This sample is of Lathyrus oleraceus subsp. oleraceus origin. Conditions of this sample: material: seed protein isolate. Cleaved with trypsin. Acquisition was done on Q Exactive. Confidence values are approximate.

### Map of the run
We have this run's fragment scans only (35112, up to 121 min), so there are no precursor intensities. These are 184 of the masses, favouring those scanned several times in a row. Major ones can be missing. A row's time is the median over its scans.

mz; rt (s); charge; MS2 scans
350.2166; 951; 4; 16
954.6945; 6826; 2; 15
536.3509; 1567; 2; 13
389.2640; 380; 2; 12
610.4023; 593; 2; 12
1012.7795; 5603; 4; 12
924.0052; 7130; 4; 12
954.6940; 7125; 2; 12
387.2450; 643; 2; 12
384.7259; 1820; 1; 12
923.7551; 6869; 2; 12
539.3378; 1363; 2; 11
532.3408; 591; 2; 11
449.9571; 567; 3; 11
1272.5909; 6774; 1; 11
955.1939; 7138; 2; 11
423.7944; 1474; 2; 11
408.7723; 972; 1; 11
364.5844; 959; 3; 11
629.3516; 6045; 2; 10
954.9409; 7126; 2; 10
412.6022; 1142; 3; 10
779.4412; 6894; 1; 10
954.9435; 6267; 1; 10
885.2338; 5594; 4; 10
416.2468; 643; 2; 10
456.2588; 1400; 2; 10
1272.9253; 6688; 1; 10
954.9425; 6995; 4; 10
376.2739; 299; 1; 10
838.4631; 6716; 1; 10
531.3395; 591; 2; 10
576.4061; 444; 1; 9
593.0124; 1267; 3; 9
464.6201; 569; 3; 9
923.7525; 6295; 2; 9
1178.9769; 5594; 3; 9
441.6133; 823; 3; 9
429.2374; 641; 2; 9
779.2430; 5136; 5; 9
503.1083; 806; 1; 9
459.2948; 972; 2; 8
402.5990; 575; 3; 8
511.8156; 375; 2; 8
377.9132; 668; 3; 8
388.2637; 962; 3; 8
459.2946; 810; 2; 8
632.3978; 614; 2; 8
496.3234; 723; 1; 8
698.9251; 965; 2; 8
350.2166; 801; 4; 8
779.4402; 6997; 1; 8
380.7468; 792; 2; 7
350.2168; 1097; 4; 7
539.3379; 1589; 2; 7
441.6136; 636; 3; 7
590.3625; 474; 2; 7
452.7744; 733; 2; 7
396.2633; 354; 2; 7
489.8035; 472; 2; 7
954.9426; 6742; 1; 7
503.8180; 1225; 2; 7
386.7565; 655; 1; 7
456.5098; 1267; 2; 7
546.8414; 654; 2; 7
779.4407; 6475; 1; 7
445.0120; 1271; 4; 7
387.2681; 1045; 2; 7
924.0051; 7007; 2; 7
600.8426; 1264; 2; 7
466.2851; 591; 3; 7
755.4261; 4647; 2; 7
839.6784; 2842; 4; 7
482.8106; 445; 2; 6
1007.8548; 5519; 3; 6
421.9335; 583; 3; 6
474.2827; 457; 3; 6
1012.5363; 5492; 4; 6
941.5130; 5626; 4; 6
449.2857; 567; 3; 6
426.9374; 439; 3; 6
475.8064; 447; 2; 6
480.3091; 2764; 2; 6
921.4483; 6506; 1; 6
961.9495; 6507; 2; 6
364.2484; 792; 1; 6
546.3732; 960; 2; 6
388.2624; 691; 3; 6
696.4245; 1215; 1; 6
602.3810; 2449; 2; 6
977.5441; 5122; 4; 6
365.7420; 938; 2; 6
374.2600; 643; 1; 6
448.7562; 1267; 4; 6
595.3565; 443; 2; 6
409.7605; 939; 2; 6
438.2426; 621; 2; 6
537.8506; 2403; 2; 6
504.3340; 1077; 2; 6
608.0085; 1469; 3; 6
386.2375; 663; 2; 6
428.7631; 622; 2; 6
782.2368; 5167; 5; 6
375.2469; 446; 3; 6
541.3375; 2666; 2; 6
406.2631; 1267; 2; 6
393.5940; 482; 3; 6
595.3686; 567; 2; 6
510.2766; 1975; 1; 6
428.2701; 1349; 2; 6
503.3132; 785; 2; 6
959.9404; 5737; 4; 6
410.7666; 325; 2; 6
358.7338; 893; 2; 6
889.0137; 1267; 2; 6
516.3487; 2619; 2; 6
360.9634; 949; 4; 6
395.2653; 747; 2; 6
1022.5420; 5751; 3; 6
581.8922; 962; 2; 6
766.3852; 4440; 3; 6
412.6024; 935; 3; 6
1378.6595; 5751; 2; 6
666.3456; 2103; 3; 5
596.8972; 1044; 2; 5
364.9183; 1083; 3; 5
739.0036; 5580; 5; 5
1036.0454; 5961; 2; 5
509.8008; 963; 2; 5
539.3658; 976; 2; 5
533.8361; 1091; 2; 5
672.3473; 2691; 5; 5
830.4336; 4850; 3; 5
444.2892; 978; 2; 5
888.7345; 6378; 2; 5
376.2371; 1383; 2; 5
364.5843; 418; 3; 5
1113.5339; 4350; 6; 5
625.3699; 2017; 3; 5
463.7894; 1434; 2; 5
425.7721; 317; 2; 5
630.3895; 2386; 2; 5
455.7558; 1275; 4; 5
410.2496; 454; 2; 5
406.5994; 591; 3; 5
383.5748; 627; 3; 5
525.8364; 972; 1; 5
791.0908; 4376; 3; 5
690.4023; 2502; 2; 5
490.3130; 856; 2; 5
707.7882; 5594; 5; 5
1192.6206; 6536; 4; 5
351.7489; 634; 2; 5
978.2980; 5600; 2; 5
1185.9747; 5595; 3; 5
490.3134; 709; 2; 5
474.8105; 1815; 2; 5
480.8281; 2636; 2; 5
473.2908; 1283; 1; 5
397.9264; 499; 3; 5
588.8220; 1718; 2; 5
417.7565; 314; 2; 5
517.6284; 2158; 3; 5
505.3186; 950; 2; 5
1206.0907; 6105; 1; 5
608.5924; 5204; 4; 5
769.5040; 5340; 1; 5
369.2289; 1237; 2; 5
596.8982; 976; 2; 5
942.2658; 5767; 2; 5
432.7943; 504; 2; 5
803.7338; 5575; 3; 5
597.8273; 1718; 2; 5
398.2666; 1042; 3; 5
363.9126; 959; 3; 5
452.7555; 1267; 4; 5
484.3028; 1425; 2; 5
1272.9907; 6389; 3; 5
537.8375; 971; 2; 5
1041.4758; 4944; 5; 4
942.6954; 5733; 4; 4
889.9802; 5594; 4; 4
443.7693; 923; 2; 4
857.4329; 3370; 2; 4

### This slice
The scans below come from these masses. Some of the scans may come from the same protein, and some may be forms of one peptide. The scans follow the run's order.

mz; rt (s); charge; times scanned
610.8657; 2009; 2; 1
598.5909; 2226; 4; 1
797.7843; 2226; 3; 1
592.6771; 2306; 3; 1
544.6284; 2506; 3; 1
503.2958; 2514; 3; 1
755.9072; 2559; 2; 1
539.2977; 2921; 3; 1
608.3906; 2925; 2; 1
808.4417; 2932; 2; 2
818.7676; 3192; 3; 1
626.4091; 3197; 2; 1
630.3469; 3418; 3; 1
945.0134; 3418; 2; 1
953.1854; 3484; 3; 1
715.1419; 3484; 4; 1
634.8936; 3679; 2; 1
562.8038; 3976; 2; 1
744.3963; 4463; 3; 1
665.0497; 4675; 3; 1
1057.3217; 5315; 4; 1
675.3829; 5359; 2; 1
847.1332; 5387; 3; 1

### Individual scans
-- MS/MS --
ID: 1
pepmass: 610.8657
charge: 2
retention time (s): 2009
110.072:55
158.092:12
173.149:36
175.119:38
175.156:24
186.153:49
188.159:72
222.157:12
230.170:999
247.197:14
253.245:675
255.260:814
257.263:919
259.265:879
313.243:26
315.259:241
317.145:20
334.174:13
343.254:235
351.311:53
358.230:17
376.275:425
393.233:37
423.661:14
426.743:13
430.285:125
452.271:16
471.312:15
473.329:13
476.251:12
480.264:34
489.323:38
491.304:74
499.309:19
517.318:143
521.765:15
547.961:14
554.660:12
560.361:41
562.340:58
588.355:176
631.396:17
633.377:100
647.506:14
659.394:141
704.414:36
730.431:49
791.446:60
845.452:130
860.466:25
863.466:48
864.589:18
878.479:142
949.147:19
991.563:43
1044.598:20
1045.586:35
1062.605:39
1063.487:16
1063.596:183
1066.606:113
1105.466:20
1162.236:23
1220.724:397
Peak annotations:
y1: 376.275
y2: 491.304
y3: 562.340
y4: 633.377
y5: 704.414
y6: 791.446
y7: 878.479
b1: 343.254
b2: 430.285
b3: 517.318
b4: 588.355
b5: 659.394
b6: 730.431
b7: 845.452
y7-H2O: 860.466
b3-H2O: 499.309
a1: 315.259
a3: 489.323
a4: 560.361
a5: 631.396
prec: 1220.724
internal SSAA: 317.145
whole tag: 230.170
Best hit: [+229.1629]-ISSAAADK[+229.1629] [0.99]
Source protein: Low-temperature-induced 65 kDa protein (KIW84_012911, A0A9D5BIT4)

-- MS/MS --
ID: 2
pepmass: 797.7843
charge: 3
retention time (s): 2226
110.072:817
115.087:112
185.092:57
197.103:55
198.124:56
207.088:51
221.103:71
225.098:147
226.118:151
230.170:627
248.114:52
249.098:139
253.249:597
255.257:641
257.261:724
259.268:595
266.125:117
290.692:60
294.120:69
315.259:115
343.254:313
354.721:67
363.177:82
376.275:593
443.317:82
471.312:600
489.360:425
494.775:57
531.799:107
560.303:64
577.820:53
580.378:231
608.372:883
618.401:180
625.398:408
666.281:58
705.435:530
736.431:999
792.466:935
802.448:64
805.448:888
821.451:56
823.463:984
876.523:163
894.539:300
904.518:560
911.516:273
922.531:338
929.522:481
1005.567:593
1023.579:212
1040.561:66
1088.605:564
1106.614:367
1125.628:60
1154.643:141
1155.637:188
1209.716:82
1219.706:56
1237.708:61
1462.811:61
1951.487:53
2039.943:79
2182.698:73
Peak annotations:
y1: 376.275
y2: 489.360
y3: 618.401
y4: 705.435
y5: 792.466
y6: 929.522
y8: 1154.643
y8(2+): 577.820
b1: 343.254
b2: 471.312
b3: 608.372
b4: 736.431
b5: 823.463
b6: 922.531
b7: 1023.579
b9: 1237.708
b11: 1462.811
y6-H2O: 911.516
y7-NH3: 1040.561
b5-H2O: 805.448
b6-H2O: 904.518
b7-H2O: 1005.567
b8-H2O: 1106.614
b9-H2O: 1219.706
a1: 315.259
a2: 443.317
a3: 580.378
a6: 894.539
a9: 1209.716
internal HS-CO: 197.103
internal PQ-CO: 198.124
internal HS-H2O: 207.088
internal HS: 225.098
internal PQ: 226.118
internal QH: 266.125
internal PQH: 363.177
internal PQHSSE: 666.281
immonium H: 110.072
whole tag: 230.170
y8 iso1: 1155.637
Best hit: [+229.1629]-LQHQSVTTLPQHSSEIK[+229.1629] [0.99]
Source protein: Low-temperature-induced 65 kDa protein (KIW84_012911, A0A9D5BIT4)

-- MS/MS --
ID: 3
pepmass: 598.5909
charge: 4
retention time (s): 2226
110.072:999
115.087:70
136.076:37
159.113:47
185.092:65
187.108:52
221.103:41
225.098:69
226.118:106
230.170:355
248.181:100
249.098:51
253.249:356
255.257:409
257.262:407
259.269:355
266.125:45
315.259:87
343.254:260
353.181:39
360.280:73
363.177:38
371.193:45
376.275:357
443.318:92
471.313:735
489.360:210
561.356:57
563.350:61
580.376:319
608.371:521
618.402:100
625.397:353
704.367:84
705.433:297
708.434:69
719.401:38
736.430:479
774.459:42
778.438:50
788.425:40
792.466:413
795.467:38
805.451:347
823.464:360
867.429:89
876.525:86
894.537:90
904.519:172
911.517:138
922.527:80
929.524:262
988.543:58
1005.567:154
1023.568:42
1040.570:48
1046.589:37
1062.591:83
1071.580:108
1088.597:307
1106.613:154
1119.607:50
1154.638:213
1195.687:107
The same neutral mass as scan 2, in a different charge state and at about the same time. The peaks in common include scan 2's b6, y1, y2, y3, y4, y5, y6 and y8.
Peak annotations:
y1: 376.275
y2: 489.360
y3: 618.402
y4: 705.433
y5: 792.466
y6: 929.524
y8: 1154.638
b1: 343.254
b2: 471.313
b3: 608.371
b4: 736.430
b5: 823.464
b6: 922.527
y5-H2O: 774.459
y6-H2O: 911.517
b4-NH3: 719.401
b5-H2O: 805.451
b6-H2O: 904.519
b7-H2O: 1005.567
b8-H2O: 1106.613
a1: 315.259
a2: 443.318
a3: 580.376
a4: 708.434
a5: 795.467
a6: 894.537
internal SV-CO: 159.113
internal SV: 187.108
internal HS: 225.098
internal PQ: 226.118
internal QH: 266.125
internal PQH: 363.177
immonium H: 110.072
whole tag: 230.170
Best hit: [+229.1629]-LQHQSVTTLPQHSSEIK[+229.1629] [0.99]
Source protein: Low-temperature-induced 65 kDa protein (KIW84_012911, A0A9D5BIT4)

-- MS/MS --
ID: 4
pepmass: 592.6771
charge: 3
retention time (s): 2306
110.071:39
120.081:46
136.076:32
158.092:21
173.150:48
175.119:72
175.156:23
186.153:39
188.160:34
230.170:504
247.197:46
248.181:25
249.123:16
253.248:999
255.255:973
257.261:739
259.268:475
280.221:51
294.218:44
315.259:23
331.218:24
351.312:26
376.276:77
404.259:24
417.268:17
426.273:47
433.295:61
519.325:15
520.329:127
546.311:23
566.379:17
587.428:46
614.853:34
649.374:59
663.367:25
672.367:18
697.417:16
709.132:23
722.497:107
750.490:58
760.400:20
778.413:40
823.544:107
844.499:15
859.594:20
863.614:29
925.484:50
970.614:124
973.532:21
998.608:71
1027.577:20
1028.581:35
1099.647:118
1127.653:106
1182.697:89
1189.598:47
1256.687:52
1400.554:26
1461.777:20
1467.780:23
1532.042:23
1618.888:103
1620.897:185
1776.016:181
Peak annotations:
y1: 376.276
y2: 433.295
y3: 520.329
y4: 649.374
y5: 778.413
y6: 925.484
y8: 1189.598
b1: 587.428
b1(2+): 294.218
b2: 750.490
b3(2+): 426.273
b4: 998.608
b5: 1127.653
b6: 1256.687
b7(2+): 672.367
y5-H2O: 760.400
b3-H2O(2+): 417.268
b7-H2O(2+): 663.367
a2: 722.497
a3: 823.544
a4: 970.614
prec: 1776.016
immonium F: 120.081
immonium Y: 136.076
whole tag: 230.170
Best hit: [+229.1629]-K[+229.1629]YTFEESGK[+229.1629] [0.99]
Source protein: Enoyl reductase (ER) domain-containing protein (KIW84_071086, A0A9D4ZVF1)

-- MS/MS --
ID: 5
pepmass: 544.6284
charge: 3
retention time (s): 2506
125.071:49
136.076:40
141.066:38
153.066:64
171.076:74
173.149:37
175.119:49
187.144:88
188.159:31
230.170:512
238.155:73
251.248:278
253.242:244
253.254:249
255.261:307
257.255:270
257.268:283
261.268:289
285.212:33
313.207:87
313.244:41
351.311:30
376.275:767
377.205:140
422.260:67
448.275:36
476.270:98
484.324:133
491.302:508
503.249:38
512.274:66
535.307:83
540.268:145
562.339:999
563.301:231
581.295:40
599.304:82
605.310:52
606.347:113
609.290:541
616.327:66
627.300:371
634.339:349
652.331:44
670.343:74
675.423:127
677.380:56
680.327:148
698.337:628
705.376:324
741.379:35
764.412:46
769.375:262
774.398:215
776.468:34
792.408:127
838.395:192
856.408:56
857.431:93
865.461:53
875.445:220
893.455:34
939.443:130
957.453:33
Peak annotations:
y1: 376.275
y2: 491.302
y3: 562.339
y4: 675.423
y5: 776.468
b1: 377.205
b2: 540.268
b3: 627.300
b4: 698.337
b5: 769.375
b6: 856.408
b7: 957.453
b2-CH4SO: 476.270
b3-CH4SO: 563.301
b3-H2O: 609.290
b4-CH4SO: 634.339
b4-H2O: 680.327
b5-CH4SO: 705.376
b6-CH4SO: 792.408
b6-H2O: 838.395
b7-CH4SO: 893.455
b7-H2O: 939.443
a2: 512.274
a3: 599.304
a4: 670.343
a5: 741.379
immonium Y: 136.076
whole tag: 230.170
Best hit: [+229.1629]-M[+15.9949]YSAASTIADK[+229.1629] [0.99]
Source protein: Low-temperature-induced 65 kDa protein (KIW84_012911, A0A9D5BIT4)

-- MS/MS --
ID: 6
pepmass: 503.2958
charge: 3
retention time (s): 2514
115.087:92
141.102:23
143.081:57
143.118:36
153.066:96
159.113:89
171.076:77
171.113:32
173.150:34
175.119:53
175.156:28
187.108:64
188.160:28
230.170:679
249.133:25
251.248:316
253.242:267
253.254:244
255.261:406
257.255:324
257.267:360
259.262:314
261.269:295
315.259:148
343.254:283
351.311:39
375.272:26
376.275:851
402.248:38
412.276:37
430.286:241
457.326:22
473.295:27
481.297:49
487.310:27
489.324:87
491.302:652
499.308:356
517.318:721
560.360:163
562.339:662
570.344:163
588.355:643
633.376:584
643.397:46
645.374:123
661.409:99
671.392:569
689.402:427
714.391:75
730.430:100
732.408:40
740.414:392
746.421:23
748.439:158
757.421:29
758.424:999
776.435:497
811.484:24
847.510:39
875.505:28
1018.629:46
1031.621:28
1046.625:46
Peak annotations:
y1: 376.275
y2: 491.302
y3: 562.339
y4: 633.376
b1: 343.254
b2: 430.286
b3: 517.318
b4: 588.355
b5: 689.402
b6: 776.435
b7: 875.505
y2-H2O: 473.295
b2-H2O: 412.276
b3-H2O: 499.308
b4-H2O: 570.344
b5-H2O: 671.392
b6-H2O: 758.424
a1: 315.259
a3: 489.324
a4: 560.360
a5: 661.409
a6: 748.439
a7: 847.510
internal AA-CO: 115.087
internal AA: 143.081
internal VA-CO: 143.118
internal SV-CO: 159.113
internal VA: 171.113
internal SV: 187.108
whole tag: 230.170
Best hit: [+229.1629]-ISSATSVAADK[+229.1629] [0.99]
Source protein: Low-temperature-induced 65 kDa protein (KIW84_012911, A0A9D5BIT4)

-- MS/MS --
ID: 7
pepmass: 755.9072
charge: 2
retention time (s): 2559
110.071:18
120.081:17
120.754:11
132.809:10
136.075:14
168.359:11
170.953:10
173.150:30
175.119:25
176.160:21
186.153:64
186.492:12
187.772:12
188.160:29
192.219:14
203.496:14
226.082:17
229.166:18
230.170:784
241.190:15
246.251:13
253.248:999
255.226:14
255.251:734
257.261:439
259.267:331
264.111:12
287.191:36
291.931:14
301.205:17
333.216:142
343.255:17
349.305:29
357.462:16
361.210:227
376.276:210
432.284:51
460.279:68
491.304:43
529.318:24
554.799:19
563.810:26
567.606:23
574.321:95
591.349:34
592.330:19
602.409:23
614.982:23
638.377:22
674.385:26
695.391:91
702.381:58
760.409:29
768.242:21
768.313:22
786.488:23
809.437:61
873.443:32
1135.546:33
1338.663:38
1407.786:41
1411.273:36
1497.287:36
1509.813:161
Peak annotations:
y1: 376.276
y2: 491.304
y3: 638.377
y4: 695.391
y5: 809.437
b1: 361.210
b2: 460.279
b3: 574.321
b4: 702.381
b6: 873.443
b8: 1135.546
a1: 333.216
a2: 432.284
a4: 674.385
immonium F: 120.081
whole tag: 230.170
Best hit: [+229.1629]-MVNQNGFDK[+229.1629] [0.99]
Source protein: Uncharacterized protein (KIW84_036123, A0A9D4Y434)

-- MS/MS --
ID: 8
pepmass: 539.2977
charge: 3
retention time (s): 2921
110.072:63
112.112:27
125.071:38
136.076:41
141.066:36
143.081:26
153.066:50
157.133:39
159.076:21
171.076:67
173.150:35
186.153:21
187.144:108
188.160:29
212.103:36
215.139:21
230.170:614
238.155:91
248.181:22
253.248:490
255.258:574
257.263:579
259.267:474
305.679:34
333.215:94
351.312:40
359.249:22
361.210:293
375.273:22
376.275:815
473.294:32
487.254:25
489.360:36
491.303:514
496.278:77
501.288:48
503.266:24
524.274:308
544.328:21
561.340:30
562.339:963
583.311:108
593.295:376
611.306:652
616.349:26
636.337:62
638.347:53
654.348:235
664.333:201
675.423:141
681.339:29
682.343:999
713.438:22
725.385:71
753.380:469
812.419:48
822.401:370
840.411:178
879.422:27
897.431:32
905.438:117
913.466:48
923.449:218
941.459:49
Compared with scan 5, this peptide measures about 15.99 Da lighter. Shared peaks include scan 5's y1, y2, y3 and y4. Moved by the same mass: that scan's b1 to 361.210, b2 to 524.274, b3 to 611.306, b4 to 682.343, b5 to 753.380.
Peak annotations:
y1: 376.275
y2: 491.303
y3: 562.339
y4: 675.423
b1: 361.210
b2: 524.274
b3: 611.306
b4: 682.343
b5: 753.380
b6: 840.411
b7: 941.459
y1-NH3: 359.249
y2-H2O: 473.294
y3-H2O: 544.328
b3-H2O: 593.295
b4-H2O: 664.333
b6-H2O: 822.401
b7-H2O: 923.449
a1: 333.215
a2: 496.278
a3: 583.311
a4: 654.348
a5: 725.385
a6: 812.419
a7: 913.466
internal SA-H2O: 141.066
internal AA: 143.081
internal SA: 159.076
internal TI-CO: 187.144
internal TI: 215.139
immonium Y: 136.076
whole tag: 230.170
Best hit: [+229.1629]-MYSAASTIADK[+229.1629] [0.99]
Source protein: Low-temperature-induced 65 kDa protein (KIW84_012911, A0A9D5BIT4)

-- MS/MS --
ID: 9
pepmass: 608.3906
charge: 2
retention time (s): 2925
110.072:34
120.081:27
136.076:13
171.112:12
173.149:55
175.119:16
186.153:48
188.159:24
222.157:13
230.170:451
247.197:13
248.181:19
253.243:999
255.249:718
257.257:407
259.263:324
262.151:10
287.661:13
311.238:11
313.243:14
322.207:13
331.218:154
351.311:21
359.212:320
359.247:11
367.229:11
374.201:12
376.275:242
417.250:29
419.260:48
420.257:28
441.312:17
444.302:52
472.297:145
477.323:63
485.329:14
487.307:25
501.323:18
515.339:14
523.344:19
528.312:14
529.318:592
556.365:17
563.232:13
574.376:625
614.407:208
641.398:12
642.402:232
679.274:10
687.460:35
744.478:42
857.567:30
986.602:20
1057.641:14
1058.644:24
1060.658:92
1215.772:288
Peak annotations:
y1: 376.275
y2: 477.323
y3: 574.376
y4: 687.460
y5: 744.478
y6: 857.567
b1: 359.212
b2: 472.297
b3: 529.318
b4: 642.402
y1-NH3: 359.247
y3-H2O: 556.365
a1: 331.218
a2: 444.302
a3: 501.323
a4: 614.407
prec: 1215.772
whole tag: 230.170
Best hit: [+229.1629]-ELGIPTK[+229.1629] [0.99]
Source protein: 26S proteasome non-ATPase regulatory subunit 7 A (KIW84_021159, A0A9D4YBK0)

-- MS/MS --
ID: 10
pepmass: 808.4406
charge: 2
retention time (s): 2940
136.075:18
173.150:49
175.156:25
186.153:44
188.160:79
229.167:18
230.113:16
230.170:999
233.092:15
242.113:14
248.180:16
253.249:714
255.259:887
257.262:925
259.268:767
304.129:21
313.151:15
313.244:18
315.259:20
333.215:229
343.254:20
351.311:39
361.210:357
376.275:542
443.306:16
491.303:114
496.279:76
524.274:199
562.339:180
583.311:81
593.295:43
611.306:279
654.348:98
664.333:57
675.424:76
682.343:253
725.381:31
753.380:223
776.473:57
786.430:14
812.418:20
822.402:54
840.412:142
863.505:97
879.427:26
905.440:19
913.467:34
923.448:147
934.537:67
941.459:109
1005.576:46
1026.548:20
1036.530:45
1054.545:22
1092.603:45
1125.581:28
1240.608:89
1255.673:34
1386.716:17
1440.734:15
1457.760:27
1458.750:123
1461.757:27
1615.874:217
Same neutral mass as scan 8, at another charge and at about the same time. Recurring here: that scan's b4, b5, b6, b7, y1, y2, y3 and y4.
Peak annotations:
y1: 376.275
y2: 491.303
y3: 562.339
y4: 675.424
y5: 776.473
y6: 863.505
y7: 934.537
y8: 1005.576
y9: 1092.603
y10: 1255.673
b1: 361.210
b2: 524.274
b3: 611.306
b4: 682.343
b5: 753.380
b6: 840.412
b7: 941.459
b8: 1054.545
b9: 1125.581
b10: 1240.608
b3-H2O: 593.295
b4-H2O: 664.333
b6-H2O: 822.402
b7-H2O: 923.448
b8-H2O: 1036.530
a1: 333.215
a2: 496.279
a3: 583.311
a4: 654.348
a5: 725.381
a6: 812.418
a7: 913.467
a8: 1026.548
prec: 1615.874
internal SAA: 230.113
immonium Y: 136.075
whole tag: 230.170
Best hit: [+229.1629]-MYSAASTIADK[+229.1629] [0.99]
Source protein: Low-temperature-induced 65 kDa protein (KIW84_012911, A0A9D5BIT4)

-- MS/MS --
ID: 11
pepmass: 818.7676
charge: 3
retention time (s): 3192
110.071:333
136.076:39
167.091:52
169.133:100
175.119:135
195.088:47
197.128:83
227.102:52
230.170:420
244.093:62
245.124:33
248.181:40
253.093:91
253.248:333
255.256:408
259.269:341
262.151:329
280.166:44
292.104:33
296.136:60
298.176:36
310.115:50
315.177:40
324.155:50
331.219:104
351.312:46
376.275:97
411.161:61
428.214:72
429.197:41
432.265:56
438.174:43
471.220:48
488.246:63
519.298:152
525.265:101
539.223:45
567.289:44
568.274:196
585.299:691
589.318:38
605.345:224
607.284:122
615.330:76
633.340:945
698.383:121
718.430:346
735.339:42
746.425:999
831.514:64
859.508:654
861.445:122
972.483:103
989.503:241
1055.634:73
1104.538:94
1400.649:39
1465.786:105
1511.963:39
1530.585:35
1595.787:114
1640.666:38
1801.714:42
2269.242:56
Peak annotations:
y1: 175.119
y2: 262.151
y4: 488.246
y5: 585.299
y6: 698.383
y7: 861.445
y8: 989.503
y9: 1104.538
y14: 1595.787
b1: 331.219
b2: 432.265
b3: 519.298
b4: 633.340
b5: 746.425
b6: 859.508
b8: 1055.634
b12: 1465.786
y2-NH3: 245.124
y4-NH3: 471.220
y5-H2O: 567.289
y5-NH3: 568.274
y8-NH3: 972.483
b4-H2O: 615.330
a4: 605.345
a5: 718.430
a6: 831.514
internal GH-CO: 167.091
internal PV-CO: 169.133
internal GH: 195.088
internal PV: 197.128
internal PE: 227.102
internal DQ: 244.093
internal HD: 253.093
internal PVT-H2O: 280.166
internal TGH: 296.136
internal PVT: 298.176
internal GHD: 310.115
internal PPE: 324.155
internal TGHD: 411.161
internal GHDQ: 438.174
internal PVTGHD: 607.284
immonium H: 110.071
immonium Y: 136.076
whole tag: 230.170
Best hit: [+229.1629]-TTSNLLPVTGHDQYLPPESR [0.99]
Source protein: Low-temperature-induced 65 kDa protein (KIW84_012911, A0A9D5BIT4)

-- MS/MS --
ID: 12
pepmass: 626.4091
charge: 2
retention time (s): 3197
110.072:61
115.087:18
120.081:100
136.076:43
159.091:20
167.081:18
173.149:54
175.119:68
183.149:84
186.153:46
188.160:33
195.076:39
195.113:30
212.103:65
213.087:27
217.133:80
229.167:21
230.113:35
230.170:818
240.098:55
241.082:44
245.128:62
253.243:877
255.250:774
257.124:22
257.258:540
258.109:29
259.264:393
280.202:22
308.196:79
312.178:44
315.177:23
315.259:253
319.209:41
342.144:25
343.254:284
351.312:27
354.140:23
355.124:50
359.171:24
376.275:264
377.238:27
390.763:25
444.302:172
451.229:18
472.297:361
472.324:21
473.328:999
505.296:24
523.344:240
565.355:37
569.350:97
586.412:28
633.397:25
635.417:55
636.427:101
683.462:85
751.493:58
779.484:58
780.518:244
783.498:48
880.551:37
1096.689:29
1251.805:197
Peak annotations:
y1: 376.275
y2: 473.328
y3: 586.412
y4: 683.462
y5: 780.518
y5(2+): 390.763
b1: 343.254
b2: 472.297
b3: 569.350
b5: 779.484
a1: 315.259
a2: 444.302
a5: 751.493
prec: 1251.805
internal PPI: 308.196
whole tag: 230.170
Best hit: [+229.1629]-LEPPIPK[+229.1629] [0.99]
Source protein: Uncharacterized protein (KIW84_036123, A0A9D4Y434)

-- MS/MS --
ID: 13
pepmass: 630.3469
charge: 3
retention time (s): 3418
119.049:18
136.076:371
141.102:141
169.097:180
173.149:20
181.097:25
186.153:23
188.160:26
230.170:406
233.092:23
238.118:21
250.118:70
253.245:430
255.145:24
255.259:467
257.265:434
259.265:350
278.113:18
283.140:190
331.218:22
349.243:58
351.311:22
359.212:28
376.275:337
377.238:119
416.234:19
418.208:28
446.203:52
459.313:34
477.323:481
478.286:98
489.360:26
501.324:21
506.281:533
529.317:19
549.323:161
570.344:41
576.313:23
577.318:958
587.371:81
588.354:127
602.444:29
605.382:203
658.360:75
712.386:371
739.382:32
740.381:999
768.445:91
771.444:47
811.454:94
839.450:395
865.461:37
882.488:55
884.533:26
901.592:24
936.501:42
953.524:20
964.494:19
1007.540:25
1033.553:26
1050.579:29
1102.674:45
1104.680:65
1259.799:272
Peak annotations:
y1: 376.275
y2: 477.323
y3: 605.382
y4: 768.445
y5: 882.488
y6: 953.524
y7: 1050.579
b1: 377.238
b2: 506.281
b3: 577.318
b4: 740.381
b5: 839.450
b6: 936.501
b7: 1007.540
y2-H2O: 459.313
y3-H2O: 587.371
y3-NH3: 588.354
y5-NH3: 865.461
y7-NH3: 1033.553
a1: 349.243
a2: 478.286
a3: 549.323
a4: 712.386
a5: 811.454
internal PA-CO: 141.102
internal PA: 169.097
internal NY-CO: 250.118
internal NY: 278.113
internal PAN: 283.140
internal PANY: 446.203
immonium Y: 136.076
whole tag: 230.170
Best hit: [+229.1629]-FEAYVPANYQTK[+229.1629] [0.99]
Source protein: Low-temperature-induced 65 kDa protein (KIW84_012911, A0A9D5BIT4)

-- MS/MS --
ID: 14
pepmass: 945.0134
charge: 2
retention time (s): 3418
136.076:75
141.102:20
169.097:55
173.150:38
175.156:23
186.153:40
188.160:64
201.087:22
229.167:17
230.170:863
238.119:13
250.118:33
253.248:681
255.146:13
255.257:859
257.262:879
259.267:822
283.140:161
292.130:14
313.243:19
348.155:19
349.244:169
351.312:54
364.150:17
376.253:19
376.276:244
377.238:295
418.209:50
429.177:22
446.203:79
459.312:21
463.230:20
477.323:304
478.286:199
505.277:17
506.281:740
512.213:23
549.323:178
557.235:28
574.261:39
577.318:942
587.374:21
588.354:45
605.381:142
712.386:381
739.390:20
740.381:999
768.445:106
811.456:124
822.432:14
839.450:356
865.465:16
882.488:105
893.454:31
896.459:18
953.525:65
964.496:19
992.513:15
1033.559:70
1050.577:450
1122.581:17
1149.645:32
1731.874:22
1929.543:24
Same neutral mass as scan 13, in a different charge state and at about the same time. Recurring here: that scan's b5, y1, y2, y3, y4, y5, y6 and y7.
Peak annotations:
y1: 376.276
y2: 477.323
y3: 605.381
y4: 768.445
y5: 882.488
y6: 953.525
y7: 1050.577
y8: 1149.645
b1: 377.238
b2: 506.281
b3: 577.318
b4: 740.381
b5: 839.450
y2-H2O: 459.312
y3-H2O: 587.374
y3-NH3: 588.354
y5-NH3: 865.465
y7-NH3: 1033.559
a1: 349.244
a2: 478.286
a3: 549.323
a4: 712.386
a5: 811.456
internal PA-CO: 141.102
internal PA: 169.097
internal EA: 201.087
internal PAN: 283.140
internal YQ: 292.130
internal EAY: 364.150
internal PANY: 446.203
internal PANYQ: 574.261
immonium Y: 136.076
whole tag: 230.170
Best hit: [+229.1629]-FEAYVPANYQTK[+229.1629] [0.99]
Source protein: Low-temperature-induced 65 kDa protein (KIW84_012911, A0A9D5BIT4)

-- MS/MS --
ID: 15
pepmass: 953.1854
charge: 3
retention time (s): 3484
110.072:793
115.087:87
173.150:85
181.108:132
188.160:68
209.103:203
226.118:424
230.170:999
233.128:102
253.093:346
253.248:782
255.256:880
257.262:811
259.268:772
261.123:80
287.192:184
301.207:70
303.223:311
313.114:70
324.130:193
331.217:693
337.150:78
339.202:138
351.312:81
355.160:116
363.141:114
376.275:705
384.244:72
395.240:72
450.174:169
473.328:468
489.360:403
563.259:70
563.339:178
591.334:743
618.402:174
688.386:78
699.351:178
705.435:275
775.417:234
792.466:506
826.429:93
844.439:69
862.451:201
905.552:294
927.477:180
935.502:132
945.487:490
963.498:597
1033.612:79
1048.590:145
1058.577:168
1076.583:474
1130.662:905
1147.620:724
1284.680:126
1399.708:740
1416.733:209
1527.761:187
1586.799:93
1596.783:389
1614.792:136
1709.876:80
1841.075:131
Peak annotations:
y1: 376.275
y2: 489.360
y3: 618.402
y4: 705.435
y5: 792.466
y6: 905.552
y7: 1033.612
y8: 1130.662
b1: 331.217
b3: 591.334
b4: 688.386
b5: 775.417
b6: 862.451
b7: 963.498
b8: 1076.583
b9: 1147.620
b10: 1284.680
b11: 1399.708
b12: 1527.761
b13: 1614.792
b6-H2O: 844.439
b7-H2O: 945.487
b8-H2O: 1058.577
b13-H2O: 1596.783
b14-H2O: 1709.876
a1: 303.223
a3: 563.339
a7: 935.502
a8: 1048.590
a13: 1586.799
internal AH-CO: 181.108
internal AH: 209.103
internal PQ: 226.118
internal PY-CO: 233.128
internal HD: 253.093
internal PY: 261.123
internal AHD: 324.130
internal LPQ: 339.202
immonium H: 110.072
whole tag: 230.170
Best hit: [+229.1629]-TPYPSSTIAHDQSLPQLSSEIK[+229.1629] [0.99]
Source protein: Low-temperature-induced 65 kDa protein (KIW84_012911, A0A9D5BIT4)

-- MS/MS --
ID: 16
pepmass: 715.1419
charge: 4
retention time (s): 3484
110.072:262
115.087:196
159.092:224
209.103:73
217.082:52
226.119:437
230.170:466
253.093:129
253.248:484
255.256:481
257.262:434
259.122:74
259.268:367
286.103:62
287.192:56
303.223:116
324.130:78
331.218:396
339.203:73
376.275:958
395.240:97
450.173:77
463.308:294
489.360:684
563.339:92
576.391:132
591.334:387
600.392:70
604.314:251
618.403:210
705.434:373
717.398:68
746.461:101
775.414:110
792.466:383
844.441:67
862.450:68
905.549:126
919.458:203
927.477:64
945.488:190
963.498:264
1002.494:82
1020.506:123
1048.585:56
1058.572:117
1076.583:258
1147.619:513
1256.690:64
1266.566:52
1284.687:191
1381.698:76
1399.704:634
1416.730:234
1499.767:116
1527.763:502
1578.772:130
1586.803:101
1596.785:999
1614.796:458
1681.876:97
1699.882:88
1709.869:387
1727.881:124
The same neutral mass as scan 15, at another charge and at about the same time. Recurring here: scan 15's b12, b13, y1, y2, y3, y4, y5 and y6.
Peak annotations:
y1: 376.275
y2: 489.360
y3: 618.403
y4: 705.434
y5: 792.466
y6: 905.549
b1: 331.218
b3: 591.334
b5: 775.414
b6: 862.450
b7: 963.498
b8: 1076.583
b9: 1147.619
b10: 1284.687
b11: 1399.704
b12: 1527.763
b13: 1614.796
b14: 1727.881
y3-H2O: 600.392
b6-H2O: 844.441
b7-H2O: 945.488
b8-H2O: 1058.572
b11-H2O: 1381.698
b13-H2O: 1596.785
b14-H2O: 1709.869
a1: 303.223
a3: 563.339
a8: 1048.585
a10: 1256.690
a12: 1499.767
a13: 1586.803
a14: 1699.882
internal AH: 209.103
internal SE: 217.082
internal PQ: 226.119
internal HD: 253.093
internal AHD: 324.130
internal LPQ: 339.203
immonium H: 110.072
whole tag: 230.170
Best hit: [+229.1629]-TPYPSSTIAHDQSLPQLSSEIK[+229.1629] [0.99]
Source protein: Low-temperature-induced 65 kDa protein (KIW84_012911, A0A9D5BIT4)
Probably co-isolated: [+229.1629]-TTGDISDTWESM[+15.9949]ISK[+229.1629], 3+, precursor 715.70. Ions: y2 463.308, y3 576.391, b4 604.314, b5 717.398, b7 919.458, b8 1020.506

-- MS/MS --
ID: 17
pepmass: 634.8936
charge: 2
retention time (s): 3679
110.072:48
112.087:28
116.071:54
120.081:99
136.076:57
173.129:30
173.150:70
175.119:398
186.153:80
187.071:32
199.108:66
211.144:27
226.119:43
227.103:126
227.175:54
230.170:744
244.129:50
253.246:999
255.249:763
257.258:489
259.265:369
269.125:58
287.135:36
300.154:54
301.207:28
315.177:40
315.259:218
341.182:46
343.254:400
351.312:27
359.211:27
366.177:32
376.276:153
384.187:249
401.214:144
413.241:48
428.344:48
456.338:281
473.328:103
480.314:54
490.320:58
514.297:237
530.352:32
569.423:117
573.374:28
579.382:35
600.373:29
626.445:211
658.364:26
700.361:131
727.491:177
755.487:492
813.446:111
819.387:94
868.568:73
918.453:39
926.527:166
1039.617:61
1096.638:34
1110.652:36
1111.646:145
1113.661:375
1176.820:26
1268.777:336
Peak annotations:
y1: 175.119
y3: 401.214
y4: 514.297
y6: 700.361
y7: 813.446
y8: 926.527
b1: 343.254
b2: 456.338
b3: 569.423
b4: 626.445
b5: 755.487
b6: 868.568
y2-NH3: 287.135
y3-NH3: 384.187
a1: 315.259
a2: 428.344
a5: 727.491
prec: 1268.777
internal LGE: 300.154
internal LLGE: 413.241
immonium R-NH3: 112.087
whole tag: 230.170
Best hit: [+229.1629]-LLLGEIPER [0.99]
Source protein: PCI domain-containing protein (KIW84_060041, A0A9D4W097)

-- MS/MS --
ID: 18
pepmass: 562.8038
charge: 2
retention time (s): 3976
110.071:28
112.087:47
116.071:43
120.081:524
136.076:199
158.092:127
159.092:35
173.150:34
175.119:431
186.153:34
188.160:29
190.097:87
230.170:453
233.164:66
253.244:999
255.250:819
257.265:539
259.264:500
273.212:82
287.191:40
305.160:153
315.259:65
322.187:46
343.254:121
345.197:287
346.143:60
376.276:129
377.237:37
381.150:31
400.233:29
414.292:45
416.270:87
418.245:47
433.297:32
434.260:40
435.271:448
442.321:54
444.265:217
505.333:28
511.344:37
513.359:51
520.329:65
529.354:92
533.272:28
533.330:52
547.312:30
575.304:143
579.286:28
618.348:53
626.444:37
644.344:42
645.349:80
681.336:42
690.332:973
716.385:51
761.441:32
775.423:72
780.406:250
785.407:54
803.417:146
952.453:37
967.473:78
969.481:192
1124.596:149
Peak annotations:
y1: 175.119
y2: 322.187
y3: 435.271
y5: 681.336
y6: 780.406
b1: 345.197
b2: 444.265
b3: 575.304
b4: 690.332
b5: 803.417
y1-NH3: 158.092
y2-NH3: 305.160
y3-NH3: 418.245
y4-NH3: 533.272
b5-H2O: 785.407
a2: 416.270
a3: 547.312
a5: 775.423
prec: 1124.596
internal VMD: 346.143
immonium R-NH3: 112.087
immonium F: 120.081
whole tag: 230.170
Best hit: [+229.1629]-DVMDLFR [0.99]
Source protein: Uncharacterized protein (KIW84_036123, A0A9D4Y434)

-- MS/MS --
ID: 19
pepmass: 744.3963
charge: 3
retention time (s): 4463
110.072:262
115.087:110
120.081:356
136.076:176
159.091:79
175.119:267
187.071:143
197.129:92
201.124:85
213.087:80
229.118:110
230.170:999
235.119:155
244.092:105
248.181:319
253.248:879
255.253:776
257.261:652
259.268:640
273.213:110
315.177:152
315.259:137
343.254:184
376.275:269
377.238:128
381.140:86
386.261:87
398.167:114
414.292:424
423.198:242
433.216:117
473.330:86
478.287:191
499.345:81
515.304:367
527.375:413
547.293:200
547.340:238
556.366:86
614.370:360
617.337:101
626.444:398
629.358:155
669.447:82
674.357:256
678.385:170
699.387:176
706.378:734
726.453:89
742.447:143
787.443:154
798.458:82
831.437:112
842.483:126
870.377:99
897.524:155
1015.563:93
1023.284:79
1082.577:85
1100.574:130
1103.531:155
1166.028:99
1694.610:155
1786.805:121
Peak annotations:
y1: 175.119
y4: 433.216
y6: 617.337
y7: 674.357
y8: 787.443
y10: 1015.563
b1: 377.238
b2: 478.287
b4: 706.378
b8: 1103.531
a3: 547.340
a4: 678.385
immonium F: 120.081
whole tag: 230.170
Best hit: [+229.1629]-FTPMPNEGIEVIGLAGSNR [0.99]
Source protein: Uncharacterized protein (KIW84_036123, A0A9D4Y434)

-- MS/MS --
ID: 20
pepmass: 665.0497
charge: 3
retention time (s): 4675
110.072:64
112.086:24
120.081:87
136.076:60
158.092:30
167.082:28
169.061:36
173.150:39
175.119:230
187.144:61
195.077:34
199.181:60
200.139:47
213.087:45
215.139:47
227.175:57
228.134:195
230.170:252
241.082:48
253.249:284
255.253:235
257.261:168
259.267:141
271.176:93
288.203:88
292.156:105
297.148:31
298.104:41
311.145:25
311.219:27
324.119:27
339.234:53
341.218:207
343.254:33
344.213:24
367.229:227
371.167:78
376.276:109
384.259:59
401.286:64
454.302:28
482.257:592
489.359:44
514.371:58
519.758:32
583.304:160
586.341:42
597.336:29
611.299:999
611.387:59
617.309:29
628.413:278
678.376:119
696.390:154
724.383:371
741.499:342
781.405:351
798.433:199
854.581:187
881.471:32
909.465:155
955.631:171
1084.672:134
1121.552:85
Peak annotations:
y1: 175.119
y2: 288.203
y3: 401.286
y4: 514.371
y5: 628.413
y6: 741.499
y7: 854.581
y8: 955.631
y9: 1084.672
b1: 367.229
b2: 482.257
b3: 611.299
b4: 724.383
b5: 781.405
b6: 909.465
b7(2+): 519.758
y1-NH3: 158.092
y2-NH3: 271.176
y3-NH3: 384.259
y5-NH3: 611.387
b3-H2O(2+): 297.148
b8-H2O: 1121.552
a1: 339.234
a3: 583.304
a4: 696.390
a6: 881.471
internal TL-CO: 187.144
internal LL-CO: 199.181
internal LN-CO: 200.139
internal TL: 215.139
internal LL: 227.175
internal LN: 228.134
internal LLN: 341.218
internal LLNL: 454.302
immonium H: 110.072
immonium R-NH3: 112.086
whole tag: 230.170
Best hit: [+229.1629]-HDELGQETLLNLLLR [0.99]
Source protein: PCI domain-containing protein (KIW84_060041, A0A9D4W097)

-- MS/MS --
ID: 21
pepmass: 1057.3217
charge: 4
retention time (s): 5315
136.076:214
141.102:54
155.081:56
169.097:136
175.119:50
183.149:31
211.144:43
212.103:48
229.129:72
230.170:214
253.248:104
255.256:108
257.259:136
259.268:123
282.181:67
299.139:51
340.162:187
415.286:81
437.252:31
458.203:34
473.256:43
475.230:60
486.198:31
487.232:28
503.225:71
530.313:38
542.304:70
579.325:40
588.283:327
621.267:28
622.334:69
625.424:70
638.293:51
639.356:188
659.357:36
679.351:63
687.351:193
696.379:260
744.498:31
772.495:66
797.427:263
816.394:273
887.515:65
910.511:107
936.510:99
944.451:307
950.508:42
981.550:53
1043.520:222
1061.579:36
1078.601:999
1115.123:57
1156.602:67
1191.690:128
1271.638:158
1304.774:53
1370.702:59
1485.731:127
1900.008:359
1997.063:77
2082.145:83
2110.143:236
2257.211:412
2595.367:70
Peak annotations:
y1: 175.119
y10(2+): 579.325
y12(2+): 696.379
y29(3+): 1156.602
b7: 887.515
y4-H2O(2+): 229.129
whole tag: 230.170
Best hit: [+229.1629]-SAVIASESELVK[+229.1629]IFRPASSSSDNSFRLELGNVSNR via the M+1 peak [0.25]; else [+229.1629]-FLTNHSTLHLC[+45.9877]INLSFLPTTNPSIQPTSPMAPTK[+229.1629] [0.05]

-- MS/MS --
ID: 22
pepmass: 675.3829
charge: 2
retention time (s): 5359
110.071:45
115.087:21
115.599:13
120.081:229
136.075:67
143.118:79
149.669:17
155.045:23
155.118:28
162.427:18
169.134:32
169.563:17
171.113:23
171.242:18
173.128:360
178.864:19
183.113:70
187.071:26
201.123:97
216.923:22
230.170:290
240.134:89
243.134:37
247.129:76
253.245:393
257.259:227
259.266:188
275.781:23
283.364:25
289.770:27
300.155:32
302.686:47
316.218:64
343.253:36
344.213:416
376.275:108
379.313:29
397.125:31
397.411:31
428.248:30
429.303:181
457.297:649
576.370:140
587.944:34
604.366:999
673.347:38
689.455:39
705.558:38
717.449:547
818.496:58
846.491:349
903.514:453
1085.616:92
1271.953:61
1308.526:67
Peak annotations:
y2: 247.129
b1: 344.213
b2: 457.297
b3: 604.366
b4: 717.449
b5: 846.491
b6: 903.514
b8-H2O: 1085.616
a1: 316.218
a2: 429.303
a3: 576.370
a4: 689.455
a5: 818.496
internal GL-CO: 143.118
internal GL: 171.113
internal LS-CO: 173.128
internal LS-H2O: 183.113
internal EG: 187.071
internal LS: 201.123
internal LE: 243.134
internal LEG: 300.155
immonium F: 120.081
whole tag: 230.170
Best hit: [+229.1629]-NLFLEGLSID [0.85]
Source protein: a variant or close relative of Uncharacterized protein (KIW84_036123, A0A9D4Y434)

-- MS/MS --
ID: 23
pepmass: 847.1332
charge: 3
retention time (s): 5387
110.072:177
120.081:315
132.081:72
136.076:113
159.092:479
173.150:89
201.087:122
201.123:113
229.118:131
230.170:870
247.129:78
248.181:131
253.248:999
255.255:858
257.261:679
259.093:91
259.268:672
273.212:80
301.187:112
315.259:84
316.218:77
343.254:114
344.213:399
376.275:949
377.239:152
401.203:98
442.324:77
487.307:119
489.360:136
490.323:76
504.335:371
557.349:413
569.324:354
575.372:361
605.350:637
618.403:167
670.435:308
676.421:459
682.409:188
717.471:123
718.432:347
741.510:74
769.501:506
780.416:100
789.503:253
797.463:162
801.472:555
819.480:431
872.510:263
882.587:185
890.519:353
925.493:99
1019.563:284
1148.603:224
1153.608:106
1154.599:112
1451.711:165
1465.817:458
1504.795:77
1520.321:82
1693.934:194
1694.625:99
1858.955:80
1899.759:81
Peak annotations:
y1: 376.275
y2: 504.335
y3: 575.372
y4: 676.421
y5: 789.503
b1: 377.239
b2: 490.323
b3: 605.350
b4: 718.432
b5: 819.480
b6: 890.519
b7: 1019.563
b8: 1148.603
b11: 1451.711
y2-NH3: 487.307
b5-H2O: 801.472
b6-H2O: 872.510
internal DLTA: 401.203
immonium F: 120.081
immonium W: 159.092
whole tag: 230.170
Best hit: [+229.1629]-FLDLTAEETSDLWLTAQK[+229.1629] [0.99]
Source protein: Bis(5'-adenosyl)-triphosphatase (KIW84_054174, A0A9D5AE81)

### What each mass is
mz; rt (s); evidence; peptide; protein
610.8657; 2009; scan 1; [+229.1629]-ISSAAADK[+229.1629]; Low-temperature-induced 65 kDa protein (A0A9D5BIT4)
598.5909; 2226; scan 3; [+229.1629]-LQHQSVTTLPQHSSEIK[+229.1629]; Low-temperature-induced 65 kDa protein (A0A9D5BIT4)
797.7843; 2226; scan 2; [+229.1629]-LQHQSVTTLPQHSSEIK[+229.1629]; Low-temperature-induced 65 kDa protein (A0A9D5BIT4)
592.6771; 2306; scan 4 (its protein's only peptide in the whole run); [+229.1629]-K[+229.1629]YTFEESGK[+229.1629]; Enoyl reductase (ER) domain-containing protein (A0A9D4ZVF1) (rests on one peptide)
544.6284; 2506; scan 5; [+229.1629]-M[+15.9949]YSAASTIADK[+229.1629]; Low-temperature-induced 65 kDa protein (A0A9D5BIT4)
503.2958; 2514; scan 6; [+229.1629]-ISSATSVAADK[+229.1629]; Low-temperature-induced 65 kDa protein (A0A9D5BIT4)
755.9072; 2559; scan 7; [+229.1629]-MVNQNGFDK[+229.1629]; Uncharacterized protein (A0A9D4Y434)
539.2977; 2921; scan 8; [+229.1629]-MYSAASTIADK[+229.1629]; Low-temperature-induced 65 kDa protein (A0A9D5BIT4)
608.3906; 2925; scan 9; [+229.1629]-ELGIPTK[+229.1629]; 26S proteasome non-ATPase regulatory subunit 7 A (A0A9D4YBK0)
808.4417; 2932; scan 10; [+229.1629]-MYSAASTIADK[+229.1629]; Low-temperature-induced 65 kDa protein (A0A9D5BIT4)
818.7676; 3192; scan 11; [+229.1629]-TTSNLLPVTGHDQYLPPESR; Low-temperature-induced 65 kDa protein (A0A9D5BIT4)
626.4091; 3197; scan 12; [+229.1629]-LEPPIPK[+229.1629]; Uncharacterized protein (A0A9D4Y434)
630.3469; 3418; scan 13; [+229.1629]-FEAYVPANYQTK[+229.1629]; Low-temperature-induced 65 kDa protein (A0A9D5BIT4)
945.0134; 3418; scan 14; [+229.1629]-FEAYVPANYQTK[+229.1629]; Low-temperature-induced 65 kDa protein (A0A9D5BIT4)
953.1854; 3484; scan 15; [+229.1629]-TPYPSSTIAHDQSLPQLSSEIK[+229.1629]; Low-temperature-induced 65 kDa protein (A0A9D5BIT4)
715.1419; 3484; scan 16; [+229.1629]-TPYPSSTIAHDQSLPQLSSEIK[+229.1629]; Low-temperature-induced 65 kDa protein (A0A9D5BIT4)
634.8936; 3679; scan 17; [+229.1629]-LLLGEIPER; PCI domain-containing protein (A0A9D4W097)
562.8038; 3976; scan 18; [+229.1629]-DVMDLFR; Uncharacterized protein (A0A9D4Y434)
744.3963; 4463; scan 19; [+229.1629]-FTPMPNEGIEVIGLAGSNR; Uncharacterized protein (A0A9D4Y434)
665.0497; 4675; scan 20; [+229.1629]-HDELGQETLLNLLLR; PCI domain-containing protein (A0A9D4W097)
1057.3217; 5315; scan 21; [+229.1629]-SAVIASESELVK[+229.1629]IFRPASSSSDNSFRLELGNVSNR via the M+1 peak (only a guess); -
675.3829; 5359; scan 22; [+229.1629]-NLFLEGLSID; a variant or close relative of Uncharacterized protein (A0A9D4Y434)
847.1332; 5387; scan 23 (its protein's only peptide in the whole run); [+229.1629]-FLDLTAEETSDLWLTAQK[+229.1629]; Bis(5'-adenosyl)-triphosphatase (A0A9D5AE81) (rests on one peptide)

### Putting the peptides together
- Scans 1, 2, 3, 5, 6, 8, 10, 11, 13, 14, 15 and 16: 7 peptides of Low-temperature-induced 65 kDa protein (KIW84_012911, A0A9D5BIT4). These scans cover residues 149-160, 222-243, 328-347, 427-443, 597-607, 645-652 and 688-698 of its 1036 residues.
- Scans 7, 12, 18, 19 and 22: 5 peptides of Uncharacterized protein (KIW84_036123, A0A9D4Y434) or of its close relatives.
- Scans 17 and 20: 2 peptides of PCI domain-containing protein (KIW84_060041, A0A9D4W097). These scans cover residues 198-212 and 292-300 of its 491 residues.